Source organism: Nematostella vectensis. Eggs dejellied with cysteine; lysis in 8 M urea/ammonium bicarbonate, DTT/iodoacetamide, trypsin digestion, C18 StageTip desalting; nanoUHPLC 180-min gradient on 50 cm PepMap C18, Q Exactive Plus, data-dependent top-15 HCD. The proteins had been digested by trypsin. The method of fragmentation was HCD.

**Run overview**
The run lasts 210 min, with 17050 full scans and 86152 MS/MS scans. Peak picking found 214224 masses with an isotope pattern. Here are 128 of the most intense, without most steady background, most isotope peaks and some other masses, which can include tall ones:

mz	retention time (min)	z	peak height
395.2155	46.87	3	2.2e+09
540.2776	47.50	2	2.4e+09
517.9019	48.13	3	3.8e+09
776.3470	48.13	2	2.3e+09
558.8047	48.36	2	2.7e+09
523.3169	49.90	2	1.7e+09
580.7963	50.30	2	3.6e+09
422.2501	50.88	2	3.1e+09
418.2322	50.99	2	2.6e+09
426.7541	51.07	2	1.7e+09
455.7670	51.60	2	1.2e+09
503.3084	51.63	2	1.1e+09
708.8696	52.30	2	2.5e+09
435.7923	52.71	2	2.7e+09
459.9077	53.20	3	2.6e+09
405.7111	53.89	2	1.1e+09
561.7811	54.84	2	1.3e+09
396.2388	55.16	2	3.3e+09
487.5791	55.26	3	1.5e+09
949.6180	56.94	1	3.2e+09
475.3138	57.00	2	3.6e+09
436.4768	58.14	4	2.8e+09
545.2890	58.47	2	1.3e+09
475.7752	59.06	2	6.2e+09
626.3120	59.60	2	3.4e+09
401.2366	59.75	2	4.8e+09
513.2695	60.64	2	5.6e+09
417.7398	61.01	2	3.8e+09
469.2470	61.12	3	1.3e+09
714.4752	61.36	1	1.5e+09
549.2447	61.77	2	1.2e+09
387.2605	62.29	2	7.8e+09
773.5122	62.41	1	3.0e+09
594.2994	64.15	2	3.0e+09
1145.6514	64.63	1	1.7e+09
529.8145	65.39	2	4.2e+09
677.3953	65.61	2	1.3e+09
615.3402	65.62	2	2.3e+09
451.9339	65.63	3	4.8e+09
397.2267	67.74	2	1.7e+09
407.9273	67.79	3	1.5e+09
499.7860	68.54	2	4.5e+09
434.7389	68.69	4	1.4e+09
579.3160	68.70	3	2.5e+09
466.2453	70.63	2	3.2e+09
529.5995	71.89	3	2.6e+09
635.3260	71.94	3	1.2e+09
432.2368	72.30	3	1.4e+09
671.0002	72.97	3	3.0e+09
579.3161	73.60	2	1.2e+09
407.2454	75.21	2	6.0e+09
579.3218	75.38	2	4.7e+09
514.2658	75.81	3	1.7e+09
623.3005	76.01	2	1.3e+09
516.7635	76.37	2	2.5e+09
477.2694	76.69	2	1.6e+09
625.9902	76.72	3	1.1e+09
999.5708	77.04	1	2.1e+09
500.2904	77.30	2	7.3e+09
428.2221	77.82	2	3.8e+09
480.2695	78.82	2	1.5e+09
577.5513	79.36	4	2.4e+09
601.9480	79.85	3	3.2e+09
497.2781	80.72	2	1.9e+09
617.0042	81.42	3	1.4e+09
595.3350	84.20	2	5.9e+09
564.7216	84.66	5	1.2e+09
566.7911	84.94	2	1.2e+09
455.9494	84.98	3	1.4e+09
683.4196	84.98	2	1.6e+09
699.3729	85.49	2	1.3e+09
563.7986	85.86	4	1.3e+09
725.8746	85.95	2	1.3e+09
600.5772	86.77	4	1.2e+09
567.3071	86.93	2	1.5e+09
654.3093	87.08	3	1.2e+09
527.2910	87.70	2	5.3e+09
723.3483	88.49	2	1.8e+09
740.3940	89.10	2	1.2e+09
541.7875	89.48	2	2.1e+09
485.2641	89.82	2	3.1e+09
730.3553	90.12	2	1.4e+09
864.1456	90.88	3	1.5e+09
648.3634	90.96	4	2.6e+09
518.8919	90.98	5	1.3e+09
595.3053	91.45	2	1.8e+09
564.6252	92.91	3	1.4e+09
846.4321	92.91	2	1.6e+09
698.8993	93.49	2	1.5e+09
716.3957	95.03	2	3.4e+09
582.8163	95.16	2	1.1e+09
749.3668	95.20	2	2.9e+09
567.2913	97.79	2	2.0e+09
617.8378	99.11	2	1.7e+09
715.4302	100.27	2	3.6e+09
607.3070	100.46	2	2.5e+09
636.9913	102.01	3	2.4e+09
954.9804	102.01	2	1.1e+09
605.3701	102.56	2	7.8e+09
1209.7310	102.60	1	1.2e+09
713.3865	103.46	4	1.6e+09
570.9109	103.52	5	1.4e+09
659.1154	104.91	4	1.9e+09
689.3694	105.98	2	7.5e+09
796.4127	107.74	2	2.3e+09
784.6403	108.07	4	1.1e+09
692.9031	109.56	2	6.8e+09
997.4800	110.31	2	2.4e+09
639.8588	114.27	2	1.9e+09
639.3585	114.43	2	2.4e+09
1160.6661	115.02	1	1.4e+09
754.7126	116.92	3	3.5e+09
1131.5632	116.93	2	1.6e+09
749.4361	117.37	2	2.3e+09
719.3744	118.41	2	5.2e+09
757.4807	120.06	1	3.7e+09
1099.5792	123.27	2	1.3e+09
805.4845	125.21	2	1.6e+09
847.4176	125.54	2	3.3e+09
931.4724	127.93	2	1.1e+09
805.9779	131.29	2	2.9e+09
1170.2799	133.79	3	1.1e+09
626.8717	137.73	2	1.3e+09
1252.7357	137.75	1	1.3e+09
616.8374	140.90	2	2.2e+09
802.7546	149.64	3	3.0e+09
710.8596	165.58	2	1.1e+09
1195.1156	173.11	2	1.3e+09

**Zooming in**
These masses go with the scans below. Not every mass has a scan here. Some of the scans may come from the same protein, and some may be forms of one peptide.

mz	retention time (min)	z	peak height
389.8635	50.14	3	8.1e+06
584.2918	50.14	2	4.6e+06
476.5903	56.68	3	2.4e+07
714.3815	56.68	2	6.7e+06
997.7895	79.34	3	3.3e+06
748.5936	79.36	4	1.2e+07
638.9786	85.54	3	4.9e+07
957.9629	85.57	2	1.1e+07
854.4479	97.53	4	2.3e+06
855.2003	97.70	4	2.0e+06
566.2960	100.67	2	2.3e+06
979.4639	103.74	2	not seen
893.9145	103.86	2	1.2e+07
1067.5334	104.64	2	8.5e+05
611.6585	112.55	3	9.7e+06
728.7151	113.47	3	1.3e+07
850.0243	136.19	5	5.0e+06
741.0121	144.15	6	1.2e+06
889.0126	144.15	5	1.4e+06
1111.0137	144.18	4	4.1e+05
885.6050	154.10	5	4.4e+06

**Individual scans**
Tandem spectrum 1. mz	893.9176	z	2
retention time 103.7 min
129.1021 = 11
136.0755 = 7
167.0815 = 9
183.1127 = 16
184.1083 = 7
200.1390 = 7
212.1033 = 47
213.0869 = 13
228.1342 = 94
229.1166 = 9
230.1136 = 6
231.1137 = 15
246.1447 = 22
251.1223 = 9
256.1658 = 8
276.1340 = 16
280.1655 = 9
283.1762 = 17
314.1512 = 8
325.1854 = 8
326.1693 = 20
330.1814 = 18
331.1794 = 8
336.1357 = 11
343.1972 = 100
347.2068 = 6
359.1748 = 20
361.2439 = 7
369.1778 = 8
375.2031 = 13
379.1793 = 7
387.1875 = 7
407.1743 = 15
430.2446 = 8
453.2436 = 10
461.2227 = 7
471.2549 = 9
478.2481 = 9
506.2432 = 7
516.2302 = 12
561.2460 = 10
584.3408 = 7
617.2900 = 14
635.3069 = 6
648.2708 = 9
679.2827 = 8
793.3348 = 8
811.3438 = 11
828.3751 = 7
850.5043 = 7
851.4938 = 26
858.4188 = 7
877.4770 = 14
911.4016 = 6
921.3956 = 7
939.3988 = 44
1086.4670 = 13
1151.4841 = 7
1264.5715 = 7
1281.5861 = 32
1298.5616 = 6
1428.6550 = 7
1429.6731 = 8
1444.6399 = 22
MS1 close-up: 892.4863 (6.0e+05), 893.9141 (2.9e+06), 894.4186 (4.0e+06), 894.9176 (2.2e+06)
Fragment ions:
y2 +NL: 246.1447
y3 +P: 343.1972
y4 +Q: 471.2549
y7 +HSY: 858.4188
y10 +PYY: 1281.5861
y11 +F: 1428.6550
b3 +GAV: 228.1342
b4 +M: 359.1748
b5 +F: 506.2432
b12: 1444.6399
b14++ +PN: 828.3751
y2-NH3: 229.1166
y3-H2O: 325.1854
y3-NH3: 326.1693
y4-H2O: 453.2436
y5-NH3: 617.2900
y10-NH3: 1264.5715
b8-H2O: 911.4016
b11-H2O: 1298.5616
a3: 200.1390
a4: 331.1794
a5: 478.2481
int. PN-CO: 184.1083
int. PN: 212.1033
int. PYYH: 561.2460
int. PYYHSY: 811.3438
immonium Y: 136.0755
Match: GAVMFPYYHSYQPNL (confidence 0.99)

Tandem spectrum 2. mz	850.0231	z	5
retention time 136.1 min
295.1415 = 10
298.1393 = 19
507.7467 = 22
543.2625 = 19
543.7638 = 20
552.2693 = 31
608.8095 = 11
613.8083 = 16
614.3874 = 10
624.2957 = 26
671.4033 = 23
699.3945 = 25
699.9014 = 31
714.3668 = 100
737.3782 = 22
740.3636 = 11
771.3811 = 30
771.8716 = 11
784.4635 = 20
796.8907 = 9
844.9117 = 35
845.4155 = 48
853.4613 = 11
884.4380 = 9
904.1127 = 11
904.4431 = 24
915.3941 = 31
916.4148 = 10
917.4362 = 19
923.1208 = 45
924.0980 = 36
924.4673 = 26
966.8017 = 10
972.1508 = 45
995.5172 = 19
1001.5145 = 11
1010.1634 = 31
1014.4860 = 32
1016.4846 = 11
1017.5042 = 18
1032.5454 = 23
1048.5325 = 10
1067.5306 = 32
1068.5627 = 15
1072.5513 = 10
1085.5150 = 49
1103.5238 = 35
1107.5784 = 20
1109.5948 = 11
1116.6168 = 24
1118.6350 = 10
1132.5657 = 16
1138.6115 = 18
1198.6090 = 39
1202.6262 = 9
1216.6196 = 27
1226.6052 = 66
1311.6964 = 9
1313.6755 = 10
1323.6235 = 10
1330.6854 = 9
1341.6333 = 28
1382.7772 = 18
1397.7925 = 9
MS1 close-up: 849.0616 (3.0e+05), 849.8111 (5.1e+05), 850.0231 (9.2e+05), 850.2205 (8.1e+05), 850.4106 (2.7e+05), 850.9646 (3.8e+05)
Fragment ions:
y5: 624.2957
y6 +I: 737.3782
y7 +F: 884.4380
y11: 1226.6052
y11++: 613.8083
y12 +D: 1341.6333
y19++: 1067.5306
y24+++: 904.1127
y25+++ +G: 923.1208
y26+++ +F: 972.1508
b11: 1103.5238
b11++: 552.2693
b12 +L: 1216.6196
b12++: 608.8095
b22++: 1132.5657
y12-H2O: 1323.6235
b9-NH3: 916.4148
b10-H2O: 1014.4860
b10-H2O++: 507.7467
b11-H2O: 1085.5150
b11-H2O++: 543.2625
b11-NH3++: 543.7638
b12-H2O: 1198.6090
b13-H2O: 1311.6964
y24+++ M+1: 904.4431
Match: EGAMSRPFGVALLFGGFDEKGPQLFHLDPSGTFIQYDAK as its M+3 isotope (confidence 0.85)

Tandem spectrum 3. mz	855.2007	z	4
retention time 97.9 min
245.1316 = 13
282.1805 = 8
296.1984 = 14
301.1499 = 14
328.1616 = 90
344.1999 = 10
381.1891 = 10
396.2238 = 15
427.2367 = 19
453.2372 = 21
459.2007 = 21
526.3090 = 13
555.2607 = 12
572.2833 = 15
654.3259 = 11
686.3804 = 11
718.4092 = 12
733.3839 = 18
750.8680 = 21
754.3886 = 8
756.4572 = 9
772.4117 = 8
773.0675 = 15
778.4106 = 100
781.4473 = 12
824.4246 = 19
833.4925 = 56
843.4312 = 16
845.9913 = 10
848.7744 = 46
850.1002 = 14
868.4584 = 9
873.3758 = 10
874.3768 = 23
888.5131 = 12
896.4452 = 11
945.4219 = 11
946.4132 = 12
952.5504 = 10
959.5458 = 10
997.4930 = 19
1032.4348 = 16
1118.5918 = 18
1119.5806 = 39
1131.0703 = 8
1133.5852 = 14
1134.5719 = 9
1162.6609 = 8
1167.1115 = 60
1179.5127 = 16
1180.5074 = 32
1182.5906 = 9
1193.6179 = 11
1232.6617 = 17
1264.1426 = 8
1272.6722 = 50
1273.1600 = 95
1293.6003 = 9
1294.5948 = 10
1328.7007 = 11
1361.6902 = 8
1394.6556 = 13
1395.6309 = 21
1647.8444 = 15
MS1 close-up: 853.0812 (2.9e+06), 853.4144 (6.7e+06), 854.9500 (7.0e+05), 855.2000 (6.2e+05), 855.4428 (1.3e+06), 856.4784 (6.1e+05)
Fragment ions:
y7: 833.4925
y10 +NSK: 1162.6609
y15: 1647.8444
y15++: 824.4246
y20++: 1118.5918
y21++ +P: 1167.1115
y21+++: 778.4106
y23++ +PN: 1272.6722
y23+++: 848.7744
b3 +NNV: 328.1616
b4 +M: 459.2007
b5 +L: 572.2833
b7 +VT: 772.4117
y23-NH3++: 1264.1426
b5-NH3: 555.2607
b6-NH3: 654.3259
b7-H2O: 754.3886
int. ML: 245.1316
int. VML: 344.1999
Match: NNVMLVTVPNPPLYSKPSEGDNSKPATYLIR as its M+3 isotope (confidence 0.85)

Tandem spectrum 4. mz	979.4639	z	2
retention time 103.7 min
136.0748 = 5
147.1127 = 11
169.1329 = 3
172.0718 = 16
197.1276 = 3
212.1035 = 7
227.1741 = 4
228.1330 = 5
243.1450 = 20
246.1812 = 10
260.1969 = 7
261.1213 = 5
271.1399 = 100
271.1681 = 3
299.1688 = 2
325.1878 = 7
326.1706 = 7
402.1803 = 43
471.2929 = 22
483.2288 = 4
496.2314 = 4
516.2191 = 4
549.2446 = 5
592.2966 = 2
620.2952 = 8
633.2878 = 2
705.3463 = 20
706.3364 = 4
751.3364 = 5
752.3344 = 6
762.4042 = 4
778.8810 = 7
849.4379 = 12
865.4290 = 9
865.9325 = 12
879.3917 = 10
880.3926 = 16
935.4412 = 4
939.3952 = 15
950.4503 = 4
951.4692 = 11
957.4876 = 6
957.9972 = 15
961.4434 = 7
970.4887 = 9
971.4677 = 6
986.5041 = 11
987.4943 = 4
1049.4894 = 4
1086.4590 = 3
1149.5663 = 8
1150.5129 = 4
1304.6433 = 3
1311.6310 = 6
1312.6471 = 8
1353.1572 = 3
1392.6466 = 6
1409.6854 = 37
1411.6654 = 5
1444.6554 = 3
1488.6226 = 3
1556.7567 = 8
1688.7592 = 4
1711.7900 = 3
Fragment ions:
y1 +K: 147.1127
y2 +L: 260.1969
y4 +PN: 471.2929
y8: 986.5041
y9 +Y: 1149.5663
y11 +PY: 1409.6854
y11++: 705.3463
y12 +F: 1556.7567
y12++: 778.8810
b2 +[Carbamyl]-GA: 172.0718
b3 +V: 271.1399
b4 +M: 402.1803
b5 +F: 549.2446
y11-NH3: 1392.6466
a3: 243.1450
int. PN: 212.1035
int. NL: 228.1330
int. PY: 261.1213
int. PNL: 325.1878
int. HSYQ: 516.2191
immonium Y: 136.0748
Match: [Carbamyl]-GAVMFPYYHSYQPNLK (confidence 0.90)

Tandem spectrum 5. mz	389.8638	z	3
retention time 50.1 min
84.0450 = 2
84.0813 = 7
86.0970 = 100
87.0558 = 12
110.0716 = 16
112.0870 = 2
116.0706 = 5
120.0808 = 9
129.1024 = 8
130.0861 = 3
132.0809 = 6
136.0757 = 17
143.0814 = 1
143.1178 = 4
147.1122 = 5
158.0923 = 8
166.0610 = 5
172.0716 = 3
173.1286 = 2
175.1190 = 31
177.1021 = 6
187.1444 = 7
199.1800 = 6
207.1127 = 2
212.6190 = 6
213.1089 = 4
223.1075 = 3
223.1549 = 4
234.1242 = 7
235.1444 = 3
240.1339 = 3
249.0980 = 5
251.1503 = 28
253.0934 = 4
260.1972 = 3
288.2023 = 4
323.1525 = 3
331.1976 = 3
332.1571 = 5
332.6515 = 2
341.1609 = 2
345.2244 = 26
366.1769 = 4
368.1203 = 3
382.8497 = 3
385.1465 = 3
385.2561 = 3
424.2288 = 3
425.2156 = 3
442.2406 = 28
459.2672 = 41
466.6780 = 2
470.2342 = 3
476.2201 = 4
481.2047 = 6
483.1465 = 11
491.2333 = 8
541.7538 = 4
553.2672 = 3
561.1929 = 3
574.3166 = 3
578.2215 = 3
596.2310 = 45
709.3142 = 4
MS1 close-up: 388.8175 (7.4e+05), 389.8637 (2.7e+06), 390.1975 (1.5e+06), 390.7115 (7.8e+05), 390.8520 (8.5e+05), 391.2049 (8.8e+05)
Fragment ions:
y1 +R: 175.1190
y2 +I: 288.2023
y3 +G: 345.2244
y4 +N: 459.2672
b2 +LH: 251.1503
b3 +D: 366.1769
b4 +D: 481.2047
b5 +D: 596.2310
b6 +I: 709.3142
y1-NH3: 158.0923
y4-NH3: 442.2406
b5-H2O: 578.2215
a2: 223.1549
int. NG: 172.0716
int. HD: 253.0934
int. HDD: 368.1203
int. HDDD: 483.1465
immonium L/I: 86.0970
immonium N: 87.0558
immonium H: 110.0716
immonium R-NH3: 112.0870
Match: LHDDDINGIR (confidence 0.99)

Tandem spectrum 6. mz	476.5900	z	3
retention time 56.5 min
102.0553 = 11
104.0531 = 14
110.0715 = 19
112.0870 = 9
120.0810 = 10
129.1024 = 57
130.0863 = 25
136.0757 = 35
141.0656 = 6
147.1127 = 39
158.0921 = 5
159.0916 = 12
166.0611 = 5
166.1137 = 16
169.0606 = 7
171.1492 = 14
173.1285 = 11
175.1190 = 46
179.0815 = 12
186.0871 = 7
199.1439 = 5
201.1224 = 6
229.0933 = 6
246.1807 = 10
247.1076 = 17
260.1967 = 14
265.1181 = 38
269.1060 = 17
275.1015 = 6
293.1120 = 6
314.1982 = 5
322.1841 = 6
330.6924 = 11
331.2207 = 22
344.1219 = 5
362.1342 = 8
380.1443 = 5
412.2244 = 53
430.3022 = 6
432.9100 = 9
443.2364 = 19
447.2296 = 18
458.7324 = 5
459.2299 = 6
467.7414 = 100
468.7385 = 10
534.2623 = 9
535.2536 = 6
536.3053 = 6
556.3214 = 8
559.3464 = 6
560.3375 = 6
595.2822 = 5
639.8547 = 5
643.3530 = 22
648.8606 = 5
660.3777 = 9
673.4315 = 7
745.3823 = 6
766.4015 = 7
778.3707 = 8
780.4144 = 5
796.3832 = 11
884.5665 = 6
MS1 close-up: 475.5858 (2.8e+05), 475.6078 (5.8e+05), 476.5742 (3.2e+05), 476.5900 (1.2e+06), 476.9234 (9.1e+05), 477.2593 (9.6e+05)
Fragment ions:
y1 +K: 147.1127
y2 +V: 246.1807
y4 +AL: 430.3022
y5 +E: 559.3464
y11++: 648.8606
y11+++: 432.9100
b2 +MH: 269.1060
b9++: 535.2536
y1-H2O: 129.1024
y1-NH3: 130.0863
y11-H2O++: 639.8547
immonium E: 102.0553
immonium M: 104.0531
immonium H: 110.0715
Match: MHTKEELEALVK (confidence 0.99)

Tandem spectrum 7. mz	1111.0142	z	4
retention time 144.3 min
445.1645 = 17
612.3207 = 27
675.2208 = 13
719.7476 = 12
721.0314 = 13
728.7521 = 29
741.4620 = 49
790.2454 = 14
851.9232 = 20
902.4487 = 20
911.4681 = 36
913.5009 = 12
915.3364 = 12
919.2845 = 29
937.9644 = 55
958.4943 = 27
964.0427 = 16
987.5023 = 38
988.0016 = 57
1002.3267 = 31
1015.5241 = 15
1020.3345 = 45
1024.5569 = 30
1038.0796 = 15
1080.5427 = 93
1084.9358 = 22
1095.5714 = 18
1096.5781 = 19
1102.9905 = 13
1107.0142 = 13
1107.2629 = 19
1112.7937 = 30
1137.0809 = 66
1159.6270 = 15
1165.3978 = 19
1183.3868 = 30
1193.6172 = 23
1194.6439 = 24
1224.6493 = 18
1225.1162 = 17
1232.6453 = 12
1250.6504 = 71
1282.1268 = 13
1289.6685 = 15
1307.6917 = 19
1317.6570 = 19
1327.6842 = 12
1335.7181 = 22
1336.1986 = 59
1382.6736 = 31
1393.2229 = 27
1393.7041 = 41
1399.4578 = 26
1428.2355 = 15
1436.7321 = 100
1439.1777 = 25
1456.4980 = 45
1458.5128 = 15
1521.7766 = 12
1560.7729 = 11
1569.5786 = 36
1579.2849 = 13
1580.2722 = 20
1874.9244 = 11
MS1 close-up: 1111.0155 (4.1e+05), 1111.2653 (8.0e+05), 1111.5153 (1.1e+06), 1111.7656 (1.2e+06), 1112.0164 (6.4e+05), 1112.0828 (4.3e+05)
Fragment ions:
y5: 612.3207
y8 +GLE: 911.4681
y9 +L: 1024.5569
y11 +HA: 1232.6453
y12 +G: 1289.6685
y13 +F: 1436.7321
y15++ +HE: 851.9232
y16++ +T: 902.4487
y17 +A: 1874.9244
y17++: 937.9644
y18++ +V: 987.5023
y19++ +W: 1080.5427
y20++ +L: 1137.0809
y21++ +L: 1193.6172
y22++ +N: 1250.6504
y25++ +DGI: 1393.2229
y28++ +GIS: 1521.7766
y29++ +D: 1579.2849
b3 +C[Carbamidomethyl]HF: 445.1645
b5 +DD: 675.2208
b6 +D: 790.2454
b7 +E: 919.2845
b8 +T: 1020.3345
b9 +Y: 1183.3868
b11 +TD: 1399.4578
b12 +G: 1456.4980
b12++: 728.7521
b13 +I: 1569.5786
b19++: 1084.9358
b8-H2O: 1002.3267
b9-H2O: 1165.3978
b12-H2O++: 719.7476
y18++ M+1: 988.0016
Match: C[Carbamidomethyl]HFDDDETYTDGISDGINLLWVATHEFGHALGLEHSNVR (confidence 0.99)

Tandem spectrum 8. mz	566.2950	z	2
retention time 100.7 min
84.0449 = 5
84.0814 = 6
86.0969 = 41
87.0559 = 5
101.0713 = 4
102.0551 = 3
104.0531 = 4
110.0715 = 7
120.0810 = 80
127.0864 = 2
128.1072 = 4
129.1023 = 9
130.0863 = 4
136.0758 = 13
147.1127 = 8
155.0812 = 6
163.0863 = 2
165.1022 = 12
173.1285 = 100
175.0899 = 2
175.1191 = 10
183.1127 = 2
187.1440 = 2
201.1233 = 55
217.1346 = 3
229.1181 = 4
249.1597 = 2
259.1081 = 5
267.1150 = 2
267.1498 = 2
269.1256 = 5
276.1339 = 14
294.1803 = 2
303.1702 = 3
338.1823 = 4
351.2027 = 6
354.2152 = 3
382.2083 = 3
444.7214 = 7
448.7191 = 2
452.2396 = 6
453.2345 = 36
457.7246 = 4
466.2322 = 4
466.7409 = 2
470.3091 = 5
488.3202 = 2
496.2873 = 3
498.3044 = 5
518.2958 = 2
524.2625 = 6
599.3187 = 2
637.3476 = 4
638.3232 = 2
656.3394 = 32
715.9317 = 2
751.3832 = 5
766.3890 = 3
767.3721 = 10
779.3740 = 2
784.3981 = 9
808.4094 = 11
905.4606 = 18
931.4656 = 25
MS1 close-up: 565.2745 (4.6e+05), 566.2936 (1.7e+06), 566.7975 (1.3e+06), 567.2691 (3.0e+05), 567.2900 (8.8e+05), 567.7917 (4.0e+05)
Fragment ions:
y1 +K: 147.1127
y2 +F: 294.1803
y3 +G: 351.2027
y5 +FT: 599.3187
y6 +G: 656.3394
y7 +Q: 784.3981
y8 +F: 931.4656
y8++: 466.2322
b2 +SI: 201.1233
y1-H2O: 129.1023
y1-NH3: 130.0863
y6-H2O: 638.3232
y7-H2O: 766.3890
y7-NH3: 767.3721
y8-NH3++: 457.7246
b2-H2O: 183.1127
a2: 173.1285
int. FQ: 276.1339
immonium Q-NH3: 84.0449
immonium K-NH3: 84.0814
immonium L/I: 86.0969
immonium Q: 101.0713
immonium F: 120.0810
Match: SIFQGFTGFK (confidence 0.99)

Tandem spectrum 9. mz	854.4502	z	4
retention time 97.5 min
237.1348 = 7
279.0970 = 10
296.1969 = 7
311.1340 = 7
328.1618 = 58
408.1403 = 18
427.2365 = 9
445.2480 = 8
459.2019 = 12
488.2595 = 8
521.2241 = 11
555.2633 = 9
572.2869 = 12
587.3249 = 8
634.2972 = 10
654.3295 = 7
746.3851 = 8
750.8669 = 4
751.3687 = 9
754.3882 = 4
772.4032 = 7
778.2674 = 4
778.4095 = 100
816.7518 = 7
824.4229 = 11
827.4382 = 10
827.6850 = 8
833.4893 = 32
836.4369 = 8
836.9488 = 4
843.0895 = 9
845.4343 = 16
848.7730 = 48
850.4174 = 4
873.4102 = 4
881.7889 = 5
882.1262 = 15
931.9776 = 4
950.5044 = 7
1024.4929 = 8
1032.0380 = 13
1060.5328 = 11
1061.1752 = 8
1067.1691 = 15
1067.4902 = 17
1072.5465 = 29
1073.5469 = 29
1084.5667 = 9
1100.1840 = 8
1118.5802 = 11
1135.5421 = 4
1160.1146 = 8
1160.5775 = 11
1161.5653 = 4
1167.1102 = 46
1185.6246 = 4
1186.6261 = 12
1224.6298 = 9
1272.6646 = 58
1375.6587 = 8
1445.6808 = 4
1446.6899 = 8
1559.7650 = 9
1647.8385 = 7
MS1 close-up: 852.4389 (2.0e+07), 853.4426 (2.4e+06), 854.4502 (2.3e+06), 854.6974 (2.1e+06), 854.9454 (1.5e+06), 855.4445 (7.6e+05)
Fragment ions:
y7: 833.4893
y15: 1647.8385
y15++: 824.4229
y17++ +SK: 931.9776
y20++ +PLY: 1118.5802
y21++ +P: 1167.1102
y21+++: 778.4095
y23++ +PN: 1272.6646
y23+++: 848.7730
y24+++ +V: 881.7889
b3 +NNV: 328.1618
b4 +M: 459.2019
b5 +L: 572.2869
b7 +VT: 772.4032
b3-NH3: 311.1340
b5-NH3: 555.2633
b6-NH3: 654.3295
b7-H2O: 754.3882
b9-H2O: 950.5044
b19-H2O++: 1032.0380
int. MLVT: 445.2480
y24+++ M+1: 882.1262
Match: NNVMLVTVPNPPLYSKPSEGDNSKPATYLIR (confidence 0.90)

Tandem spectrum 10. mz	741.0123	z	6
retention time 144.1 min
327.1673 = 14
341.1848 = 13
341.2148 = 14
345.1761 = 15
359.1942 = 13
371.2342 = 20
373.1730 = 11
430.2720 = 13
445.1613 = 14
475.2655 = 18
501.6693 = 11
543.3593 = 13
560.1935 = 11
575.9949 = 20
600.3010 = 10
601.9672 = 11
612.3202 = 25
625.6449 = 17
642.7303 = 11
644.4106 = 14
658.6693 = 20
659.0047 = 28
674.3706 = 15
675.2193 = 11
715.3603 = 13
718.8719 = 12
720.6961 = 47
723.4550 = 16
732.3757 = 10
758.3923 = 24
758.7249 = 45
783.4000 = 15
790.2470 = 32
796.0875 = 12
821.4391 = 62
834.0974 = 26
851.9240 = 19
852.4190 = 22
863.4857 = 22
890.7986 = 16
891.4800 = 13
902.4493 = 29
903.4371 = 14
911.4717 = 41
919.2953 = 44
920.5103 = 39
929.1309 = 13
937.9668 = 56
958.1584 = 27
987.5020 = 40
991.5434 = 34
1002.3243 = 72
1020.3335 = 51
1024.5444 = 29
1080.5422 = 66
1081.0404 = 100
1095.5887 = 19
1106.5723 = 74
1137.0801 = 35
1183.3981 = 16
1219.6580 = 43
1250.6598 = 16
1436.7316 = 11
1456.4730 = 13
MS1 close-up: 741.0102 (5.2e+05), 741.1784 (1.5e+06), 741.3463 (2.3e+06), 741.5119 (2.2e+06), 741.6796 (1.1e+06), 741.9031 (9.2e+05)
The same neutral mass as scan 7, at another charge and at about the same time. Shared peaks include scan 7's y13, y15++, y16++, y17++, y18++, y19++, y20++ and y22++.
Fragment ions:
y4: 475.2655
y5 +H: 612.3202
y8 +GLE: 911.4717
y9 +L: 1024.5444
y10 +A: 1095.5887
y13 +FGH: 1436.7316
y13++: 718.8719
y14++ +E: 783.4000
y15++ +H: 851.9240
y16++ +T: 902.4493
y16+++: 601.9672
y17++ +A: 937.9668
y17+++: 625.6449
y18++ +V: 987.5020
y18+++: 658.6693
y19++ +W: 1080.5422
y19+++: 720.6961
y20++ +L: 1137.0801
y20+++: 758.3923
y21+++ +L: 796.0875
y22++ +N: 1250.6598
y22+++: 834.0974
y24+++ +GI: 890.7986
y25+++ +D: 929.1309
y26+++ +S: 958.1584
b3 +C[Carbamidomethyl]HF: 445.1613
b4 +D: 560.1935
b5 +D: 675.2193
b6 +D: 790.2470
b7 +E: 919.2953
b8 +T: 1020.3335
b9 +Y: 1183.3981
b10++ +T: 642.7303
b8-H2O: 1002.3243
b8-H2O++: 501.6693
int. DGIS: 373.1730
y18+++ M+1: 659.0047
y20+++ M+1: 758.7249
y15++ M+1: 852.4190
y19++ M+1: 1081.0404
Match: C[Carbamidomethyl]HFDDDETYTDGISDGINLLWVATHEFGHALGLEHSNVR (confidence 0.99)

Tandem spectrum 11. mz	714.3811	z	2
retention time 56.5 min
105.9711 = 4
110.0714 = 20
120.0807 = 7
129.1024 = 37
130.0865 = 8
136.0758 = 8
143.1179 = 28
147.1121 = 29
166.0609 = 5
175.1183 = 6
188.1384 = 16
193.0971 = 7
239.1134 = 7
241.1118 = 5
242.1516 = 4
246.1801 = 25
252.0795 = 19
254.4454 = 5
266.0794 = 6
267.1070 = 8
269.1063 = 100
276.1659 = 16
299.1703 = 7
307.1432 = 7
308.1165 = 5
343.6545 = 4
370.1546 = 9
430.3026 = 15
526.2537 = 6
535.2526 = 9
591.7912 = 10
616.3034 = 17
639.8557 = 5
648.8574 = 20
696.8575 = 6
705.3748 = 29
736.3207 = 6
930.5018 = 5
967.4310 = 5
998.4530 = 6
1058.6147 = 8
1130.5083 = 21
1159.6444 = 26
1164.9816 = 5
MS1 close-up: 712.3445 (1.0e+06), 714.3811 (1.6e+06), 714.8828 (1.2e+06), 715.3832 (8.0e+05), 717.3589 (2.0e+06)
The same neutral mass as scan 6, at another charge and at about the same time. The peaks in common include that scan's b2, b9++, y1, y2, y4 and y11++.
Fragment ions:
y1 +K: 147.1121
y2 +V: 246.1801
y4 +AL: 430.3026
y8: 930.5018
y9 +K: 1058.6147
y10 +T: 1159.6444
y11++ +H: 648.8574
b2 +MH: 269.1063
b3 +T: 370.1546
b8: 998.4530
b9++ +A: 535.2526
b10++ +L: 591.7912
y1-H2O: 129.1024
y1-NH3: 130.0865
y11-H2O++: 639.8557
b9-H2O++: 526.2537
a2: 241.1118
precursor-H2O++: 705.3748
int. HT: 239.1134
immonium H: 110.0714
Match: MHTKEELEALVK (confidence 0.99)

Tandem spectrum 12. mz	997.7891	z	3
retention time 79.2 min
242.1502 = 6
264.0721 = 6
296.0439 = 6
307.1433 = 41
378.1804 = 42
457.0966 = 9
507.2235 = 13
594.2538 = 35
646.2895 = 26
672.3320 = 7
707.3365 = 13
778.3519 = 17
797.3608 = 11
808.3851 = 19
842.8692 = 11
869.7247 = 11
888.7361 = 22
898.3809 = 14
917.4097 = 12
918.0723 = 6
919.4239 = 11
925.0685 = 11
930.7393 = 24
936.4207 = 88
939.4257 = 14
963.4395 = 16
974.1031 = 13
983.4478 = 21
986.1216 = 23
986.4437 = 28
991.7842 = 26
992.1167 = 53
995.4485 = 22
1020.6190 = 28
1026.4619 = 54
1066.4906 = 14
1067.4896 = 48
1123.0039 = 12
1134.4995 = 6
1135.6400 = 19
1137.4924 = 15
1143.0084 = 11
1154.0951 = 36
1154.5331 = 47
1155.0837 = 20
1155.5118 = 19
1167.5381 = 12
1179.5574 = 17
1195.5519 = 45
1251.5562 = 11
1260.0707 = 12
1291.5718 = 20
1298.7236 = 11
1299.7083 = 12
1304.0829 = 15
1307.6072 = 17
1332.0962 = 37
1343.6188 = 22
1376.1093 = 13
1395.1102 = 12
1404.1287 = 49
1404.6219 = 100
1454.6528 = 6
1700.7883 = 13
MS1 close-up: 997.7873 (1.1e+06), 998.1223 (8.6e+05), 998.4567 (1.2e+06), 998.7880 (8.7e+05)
Fragment ions:
y2 +C[Carbamidomethyl]K: 307.1433
y3 +A: 378.1804
y4 +E: 507.2235
y5 +S: 594.2538
y6 +L: 707.3365
y7 +T: 808.3851
y8 +M: 939.4257
y9 +S: 1026.4619
y10 +Q: 1154.5331
y11 +H: 1291.5718
y11++: 646.2895
y12 +Y: 1454.6528
y13++ +T: 778.3519
y14++ +E: 842.8692
y16++ +LQ: 963.4395
y18++ +HA: 1067.4896
y21++ +GAQ: 1195.5519
y22++ +E: 1260.0707
y24++ +GS: 1332.0962
y25+++ +S: 917.4097
y26++ +G: 1404.1287
y26+++: 936.4207
b3 +AIG: 242.1502
b11: 995.4485
b12 +A: 1066.4906
b13 +L: 1179.5574
b17: 1700.7883
b18++ +H: 919.4239
b19++ +Q: 983.4478
b22++ +SMT: 1143.0084
b25++ +LSE: 1307.6072
y10-NH3: 1137.4924
y15-NH3++: 898.3809
y19-NH3++: 1123.0039
y22-NH3++: 1251.5562
y26-H2O++: 1395.1102
b22-NH3++: 1134.4995
precursor-H2O+++: 991.7842
precursor-NH3+++: 992.1167
y26++ M+1: 1404.6219
Match: AIGSGSEGAQHALQETYHQSMTLSEAC[Carbamidomethyl]K (confidence 0.99)

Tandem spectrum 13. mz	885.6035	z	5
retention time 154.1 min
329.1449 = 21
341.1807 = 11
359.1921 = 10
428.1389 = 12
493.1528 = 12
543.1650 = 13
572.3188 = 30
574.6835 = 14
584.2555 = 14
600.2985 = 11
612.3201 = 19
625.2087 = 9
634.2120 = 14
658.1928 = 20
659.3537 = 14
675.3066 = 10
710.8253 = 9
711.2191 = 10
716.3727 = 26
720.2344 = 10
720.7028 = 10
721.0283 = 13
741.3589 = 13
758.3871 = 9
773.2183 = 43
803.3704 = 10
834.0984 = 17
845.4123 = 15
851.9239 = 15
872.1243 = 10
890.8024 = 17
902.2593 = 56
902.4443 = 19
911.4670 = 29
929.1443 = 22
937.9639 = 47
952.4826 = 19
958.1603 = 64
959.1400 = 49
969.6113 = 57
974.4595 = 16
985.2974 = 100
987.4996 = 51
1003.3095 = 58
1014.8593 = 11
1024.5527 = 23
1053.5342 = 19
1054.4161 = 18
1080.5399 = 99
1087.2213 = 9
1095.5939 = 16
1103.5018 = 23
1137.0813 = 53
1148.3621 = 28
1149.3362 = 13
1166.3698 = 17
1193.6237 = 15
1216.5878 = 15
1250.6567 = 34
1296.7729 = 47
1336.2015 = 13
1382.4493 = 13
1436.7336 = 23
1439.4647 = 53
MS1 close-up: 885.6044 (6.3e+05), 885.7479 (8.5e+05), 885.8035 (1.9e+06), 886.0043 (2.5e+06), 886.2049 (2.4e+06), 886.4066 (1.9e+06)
Compared with scan 7, this peptide measures about 17.05 Da lighter. Shared peaks include scan 7's y15++, y16++, y17++, y18++, y19++, y20++, y21++ and y22++. Moved by the same mass, divided by the ion's charge: scan 7's b8 to 1003.3095, b12 to 1439.4647, b12++ to 720.2344.
Fragment ions:
y5: 612.3201
y6 +E: 741.3589
y8 +GL: 911.4670
y9 +L: 1024.5527
y10 +A: 1095.5939
y13 +FGH: 1436.7336
y15++ +HE: 851.9239
y16++ +T: 902.4443
y17++ +A: 937.9639
y18++ +V: 987.4996
y19++ +W: 1080.5399
y19+++: 720.7028
y20++ +L: 1137.0813
y20+++: 758.3871
y21++ +L: 1193.6237
y22++ +N: 1250.6567
y22+++: 834.0984
y24+++ +GI: 890.8024
y25+++ +D: 929.1443
y26+++ +S: 958.1603
y28+++ +GI: 1014.8593
b3 +C[Pyro-carbamidomethyl]HF: 428.1389
b4 +D: 543.1650
b5 +D: 658.1928
b6 +D: 773.2183
b7 +E: 902.2593
b8 +T: 1003.3095
b9 +Y: 1166.3698
b10++ +T: 634.2120
b11 +D: 1382.4493
b12 +G: 1439.4647
b12++: 720.2344
b8-H2O: 985.2974
b8-H2O++: 493.1528
b9-H2O: 1148.3621
b9-H2O++: 574.6835
b10-H2O++: 625.2087
Match: C[Pyro-carbamidomethyl]HFDDDETYTDGISDGINLLWVATHEFGHALGLEHSNVR (confidence 0.70)

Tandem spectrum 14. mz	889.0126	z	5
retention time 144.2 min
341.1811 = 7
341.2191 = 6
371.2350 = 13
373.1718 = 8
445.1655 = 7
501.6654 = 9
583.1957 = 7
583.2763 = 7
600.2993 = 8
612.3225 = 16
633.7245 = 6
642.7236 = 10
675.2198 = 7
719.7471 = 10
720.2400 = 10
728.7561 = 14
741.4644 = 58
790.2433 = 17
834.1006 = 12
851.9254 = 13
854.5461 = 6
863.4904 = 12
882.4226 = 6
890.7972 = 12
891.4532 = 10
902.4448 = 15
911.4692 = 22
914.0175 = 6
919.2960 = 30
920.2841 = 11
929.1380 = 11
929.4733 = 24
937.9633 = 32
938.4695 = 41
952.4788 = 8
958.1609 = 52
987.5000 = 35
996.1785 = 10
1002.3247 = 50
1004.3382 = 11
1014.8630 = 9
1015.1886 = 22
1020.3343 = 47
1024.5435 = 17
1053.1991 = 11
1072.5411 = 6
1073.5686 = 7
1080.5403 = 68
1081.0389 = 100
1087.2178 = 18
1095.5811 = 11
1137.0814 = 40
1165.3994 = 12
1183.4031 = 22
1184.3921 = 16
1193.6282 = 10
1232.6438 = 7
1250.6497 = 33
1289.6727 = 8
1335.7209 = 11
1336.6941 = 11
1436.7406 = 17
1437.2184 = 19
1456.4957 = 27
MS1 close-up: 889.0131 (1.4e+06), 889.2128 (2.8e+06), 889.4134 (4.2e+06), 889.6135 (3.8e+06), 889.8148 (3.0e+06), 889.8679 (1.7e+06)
The same neutral mass as scan 7, at another charge and at about the same time. The peaks in common include that scan's y15++, y16++, y17++, y18++, y19++, y20++, y21++ and y22++.
Fragment ions:
y5: 612.3225
y8 +GLE: 911.4692
y9 +L: 1024.5435
y10 +A: 1095.5811
y11 +H: 1232.6438
y12 +G: 1289.6727
y13 +F: 1436.7406
y15++ +HE: 851.9254
y16++ +T: 902.4448
y17++ +A: 937.9633
y18++ +V: 987.5000
y19++ +W: 1080.5403
y20++ +L: 1137.0814
y21++ +L: 1193.6282
y22++ +N: 1250.6497
y22+++: 834.1006
y24++ +GI: 1335.7209
y24+++: 890.7972
y25+++ +D: 929.1380
y26+++ +S: 958.1609
y28+++ +GI: 1014.8630
y29+++ +D: 1053.1991
b3 +C[Carbamidomethyl]HF: 445.1655
b5 +DD: 675.2198
b6 +D: 790.2433
b7 +E: 919.2960
b8 +T: 1020.3343
b9 +Y: 1183.4031
b10++ +T: 642.7236
b12 +DG: 1456.4957
b12++: 728.7561
b8-H2O: 1002.3247
b8-H2O++: 501.6654
b9-H2O: 1165.3994
b9-H2O++: 583.1957
b10-H2O++: 633.7245
b12-H2O++: 719.7471
int. INL: 341.2191
int. DGIS: 373.1718
y25+++ M+1: 929.4733
y17++ M+1: 938.4695
y28+++ M+1: 1015.1886
y19++ M+1: 1081.0389
Match: C[Carbamidomethyl]HFDDDETYTDGISDGINLLWVATHEFGHALGLEHSNVR (confidence 0.99)

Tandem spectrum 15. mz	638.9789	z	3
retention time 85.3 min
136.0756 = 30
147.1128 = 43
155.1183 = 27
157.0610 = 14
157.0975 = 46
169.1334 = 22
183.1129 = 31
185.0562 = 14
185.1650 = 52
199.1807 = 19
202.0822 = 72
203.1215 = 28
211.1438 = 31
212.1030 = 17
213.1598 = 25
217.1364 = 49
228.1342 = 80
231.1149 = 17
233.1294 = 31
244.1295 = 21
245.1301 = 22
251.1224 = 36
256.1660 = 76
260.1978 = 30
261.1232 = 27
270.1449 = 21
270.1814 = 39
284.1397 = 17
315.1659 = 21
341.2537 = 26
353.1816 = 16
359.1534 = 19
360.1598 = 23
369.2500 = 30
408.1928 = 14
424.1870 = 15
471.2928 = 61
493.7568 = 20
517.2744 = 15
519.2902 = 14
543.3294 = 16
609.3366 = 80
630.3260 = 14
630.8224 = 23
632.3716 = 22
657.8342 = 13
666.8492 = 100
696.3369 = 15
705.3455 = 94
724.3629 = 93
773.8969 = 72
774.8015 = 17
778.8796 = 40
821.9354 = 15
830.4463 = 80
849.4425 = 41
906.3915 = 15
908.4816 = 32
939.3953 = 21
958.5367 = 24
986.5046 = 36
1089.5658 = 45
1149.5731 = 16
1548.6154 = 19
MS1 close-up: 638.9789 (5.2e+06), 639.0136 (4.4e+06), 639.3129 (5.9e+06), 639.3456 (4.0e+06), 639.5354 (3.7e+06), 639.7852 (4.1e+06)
Compared with scan 4, the neutral mass is about 43.00 Da lighter. The peaks in common include scan 4's y1, y2, y4, y8, y9, y11++ and y12++. Moved by the same mass: scan 4's b3 to 228.1342.
Fragment ions:
y1 +K: 147.1128
y2 +L: 260.1978
y4 +PN: 471.2928
y7 +SYQ: 849.4425
y8 +H: 986.5046
y8++: 493.7568
y9 +Y: 1149.5731
y11++ +PY: 705.3455
y12++ +F: 778.8796
b3 +GAV: 228.1342
y11-H2O++: 696.3369
int. FPY: 408.1928
int. PYY: 424.1870
immonium Y: 136.0756
Match: GAVMFPYYHSYQPNLK (confidence 0.98)

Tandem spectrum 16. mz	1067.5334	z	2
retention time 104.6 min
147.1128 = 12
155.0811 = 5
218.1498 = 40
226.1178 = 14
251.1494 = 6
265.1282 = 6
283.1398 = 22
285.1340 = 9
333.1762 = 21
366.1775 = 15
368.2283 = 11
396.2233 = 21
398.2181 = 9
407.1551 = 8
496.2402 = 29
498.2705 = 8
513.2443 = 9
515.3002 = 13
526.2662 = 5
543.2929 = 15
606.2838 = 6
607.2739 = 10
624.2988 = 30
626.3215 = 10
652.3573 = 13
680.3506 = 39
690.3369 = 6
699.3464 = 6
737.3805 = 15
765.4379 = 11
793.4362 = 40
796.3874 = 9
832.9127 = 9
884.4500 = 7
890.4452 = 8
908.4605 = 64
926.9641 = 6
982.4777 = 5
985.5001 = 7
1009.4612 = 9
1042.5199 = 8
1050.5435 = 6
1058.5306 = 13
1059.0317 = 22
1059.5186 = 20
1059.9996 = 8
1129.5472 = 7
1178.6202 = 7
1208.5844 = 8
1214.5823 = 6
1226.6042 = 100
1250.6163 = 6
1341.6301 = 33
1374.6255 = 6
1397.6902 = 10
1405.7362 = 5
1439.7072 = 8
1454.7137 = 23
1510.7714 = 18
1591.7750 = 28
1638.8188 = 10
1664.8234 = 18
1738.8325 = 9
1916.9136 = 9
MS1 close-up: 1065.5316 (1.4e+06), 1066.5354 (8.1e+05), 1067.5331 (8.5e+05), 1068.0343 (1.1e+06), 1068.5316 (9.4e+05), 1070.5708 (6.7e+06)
Fragment ions:
y1 +K: 147.1128
y2 +A: 218.1498
y3 +D: 333.1762
y4 +Y: 496.2402
y5 +Q: 624.2988
y6 +I: 737.3805
y7 +F: 884.4500
y8 +T: 985.5001
y9 +G: 1042.5199
y10 +S: 1129.5472
y11 +P: 1226.6042
y12 +D: 1341.6301
y13 +L: 1454.7137
y14 +H: 1591.7750
y14++: 796.3874
y15 +F: 1738.8325
b2 +GP: 155.0811
b3 +Q: 283.1398
b4 +L: 396.2233
b5 +F: 543.2929
b6 +H: 680.3506
b7 +L: 793.4362
b8 +D: 908.4605
b12: 1250.6163
b13 +F: 1397.6902
b13++: 699.3464
b14 +I: 1510.7714
b15 +Q: 1638.8188
b17 +YD: 1916.9136
y5-H2O: 606.2838
y5-NH3: 607.2739
y11-H2O: 1208.5844
b3-H2O: 265.1282
b5-NH3: 526.2662
b8-H2O: 890.4452
b13-H2O++: 690.3369
a4: 368.2283
a5: 515.3002
a6: 652.3573
a7: 765.4379
precursor-H2O++: 1058.5306
int. PQ: 226.1178
int. HL: 251.1494
int. FH: 285.1340
int. HLD: 366.1775
int. LFH: 398.2181
int. QYD: 407.1551
int. FHLD: 513.2443
precursor-H2O++ M+1: 1059.0317
Match: GPQLFHLDPSGTFIQYDAK (confidence 0.99)

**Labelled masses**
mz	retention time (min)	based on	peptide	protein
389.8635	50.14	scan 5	LHDDDINGIR	Peptidase metallopeptidase domain-containing protein (A7RY78)
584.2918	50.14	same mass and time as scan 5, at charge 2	LHDDDINGIR	Peptidase metallopeptidase domain-containing protein (A7RY78)
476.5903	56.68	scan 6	MHTKEELEALVK	Proteasome subunit alpha type (A7S9Y7)
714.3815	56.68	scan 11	MHTKEELEALVK	Proteasome subunit alpha type (A7S9Y7)
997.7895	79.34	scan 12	AIGSGSEGAQHALQETYHQSMTLSEAC[Carbamidomethyl]K	Proteasome subunit alpha type (A7S9Y7)
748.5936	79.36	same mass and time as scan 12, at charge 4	AIGSGSEGAQHALQETYHQSMTLSEAC[Carbamidomethyl]K	Proteasome subunit alpha type (A7S9Y7)
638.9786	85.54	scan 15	GAVMFPYYHSYQPNLK	Peptidase metallopeptidase domain-containing protein (A7RY78)
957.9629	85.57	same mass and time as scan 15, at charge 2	GAVMFPYYHSYQPNLK	Peptidase metallopeptidase domain-containing protein (A7RY78)
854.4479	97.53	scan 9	NNVMLVTVPNPPLYSKPSEGDNSKPATYLIR	RanBD1 domain-containing protein (A7SQ74)
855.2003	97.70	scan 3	NNVMLVTVPNPPLYSKPSEGDNSKPATYLIR as its M+3 isotope	RanBD1 domain-containing protein (A7SQ74)
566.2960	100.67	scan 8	SIFQGFTGFK	RanBD1 domain-containing protein (A7SQ74)
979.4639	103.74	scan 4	[Carbamyl]-GAVMFPYYHSYQPNLK	Peptidase metallopeptidase domain-containing protein (A7RY78)
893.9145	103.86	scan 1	GAVMFPYYHSYQPNL	Peptidase metallopeptidase domain-containing protein (A7RY78)
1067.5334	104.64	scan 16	GPQLFHLDPSGTFIQYDAK	Proteasome subunit alpha type (A7S9Y7)
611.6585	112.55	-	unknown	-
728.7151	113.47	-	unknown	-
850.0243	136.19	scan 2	EGAMSRPFGVALLFGGFDEKGPQLFHLDPSGTFIQYDAK as its M+3 isotope	Proteasome subunit alpha type (A7S9Y7)
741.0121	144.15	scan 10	C[Carbamidomethyl]HFDDDETYTDGISDGINLLWVATHEFGHALGLEHSNVR	Peptidase metallopeptidase domain-containing protein (A7RY78)
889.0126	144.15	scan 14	C[Carbamidomethyl]HFDDDETYTDGISDGINLLWVATHEFGHALGLEHSNVR	Peptidase metallopeptidase domain-containing protein (A7RY78)
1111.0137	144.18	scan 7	C[Carbamidomethyl]HFDDDETYTDGISDGINLLWVATHEFGHALGLEHSNVR	Peptidase metallopeptidase domain-containing protein (A7RY78)
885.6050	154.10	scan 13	C[Pyro-carbamidomethyl]HFDDDETYTDGISDGINLLWVATHEFGHALGLEHSNVR (uncertain)	Peptidase metallopeptidase domain-containing protein (A7RY78), if the peptide is right

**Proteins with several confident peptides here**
- Scans 1, 4, 5, 7, 10, 14 and 15: 4 peptides of Peptidase metallopeptidase domain-containing protein (NEMVEDRAFT_v1g164094, A7RY78). These scans cover residues 189-253 of its 260 residues. Scan 13 may belong here too.
- Scans 2, 6, 11, 12 and 16: 4 peptides of Proteasome subunit alpha type (NEMVEDRAFT_v1g168163, A7S9Y7). These scans cover residues 130-196 and 228-239 of its 242 residues.
- Scans 3, 8 and 9: 2 peptides of RanBD1 domain-containing protein (NEMVEDRAFT_v1g237429, A7SQ74). These scans cover residues 62-71 and 388-418 of its 438 residues.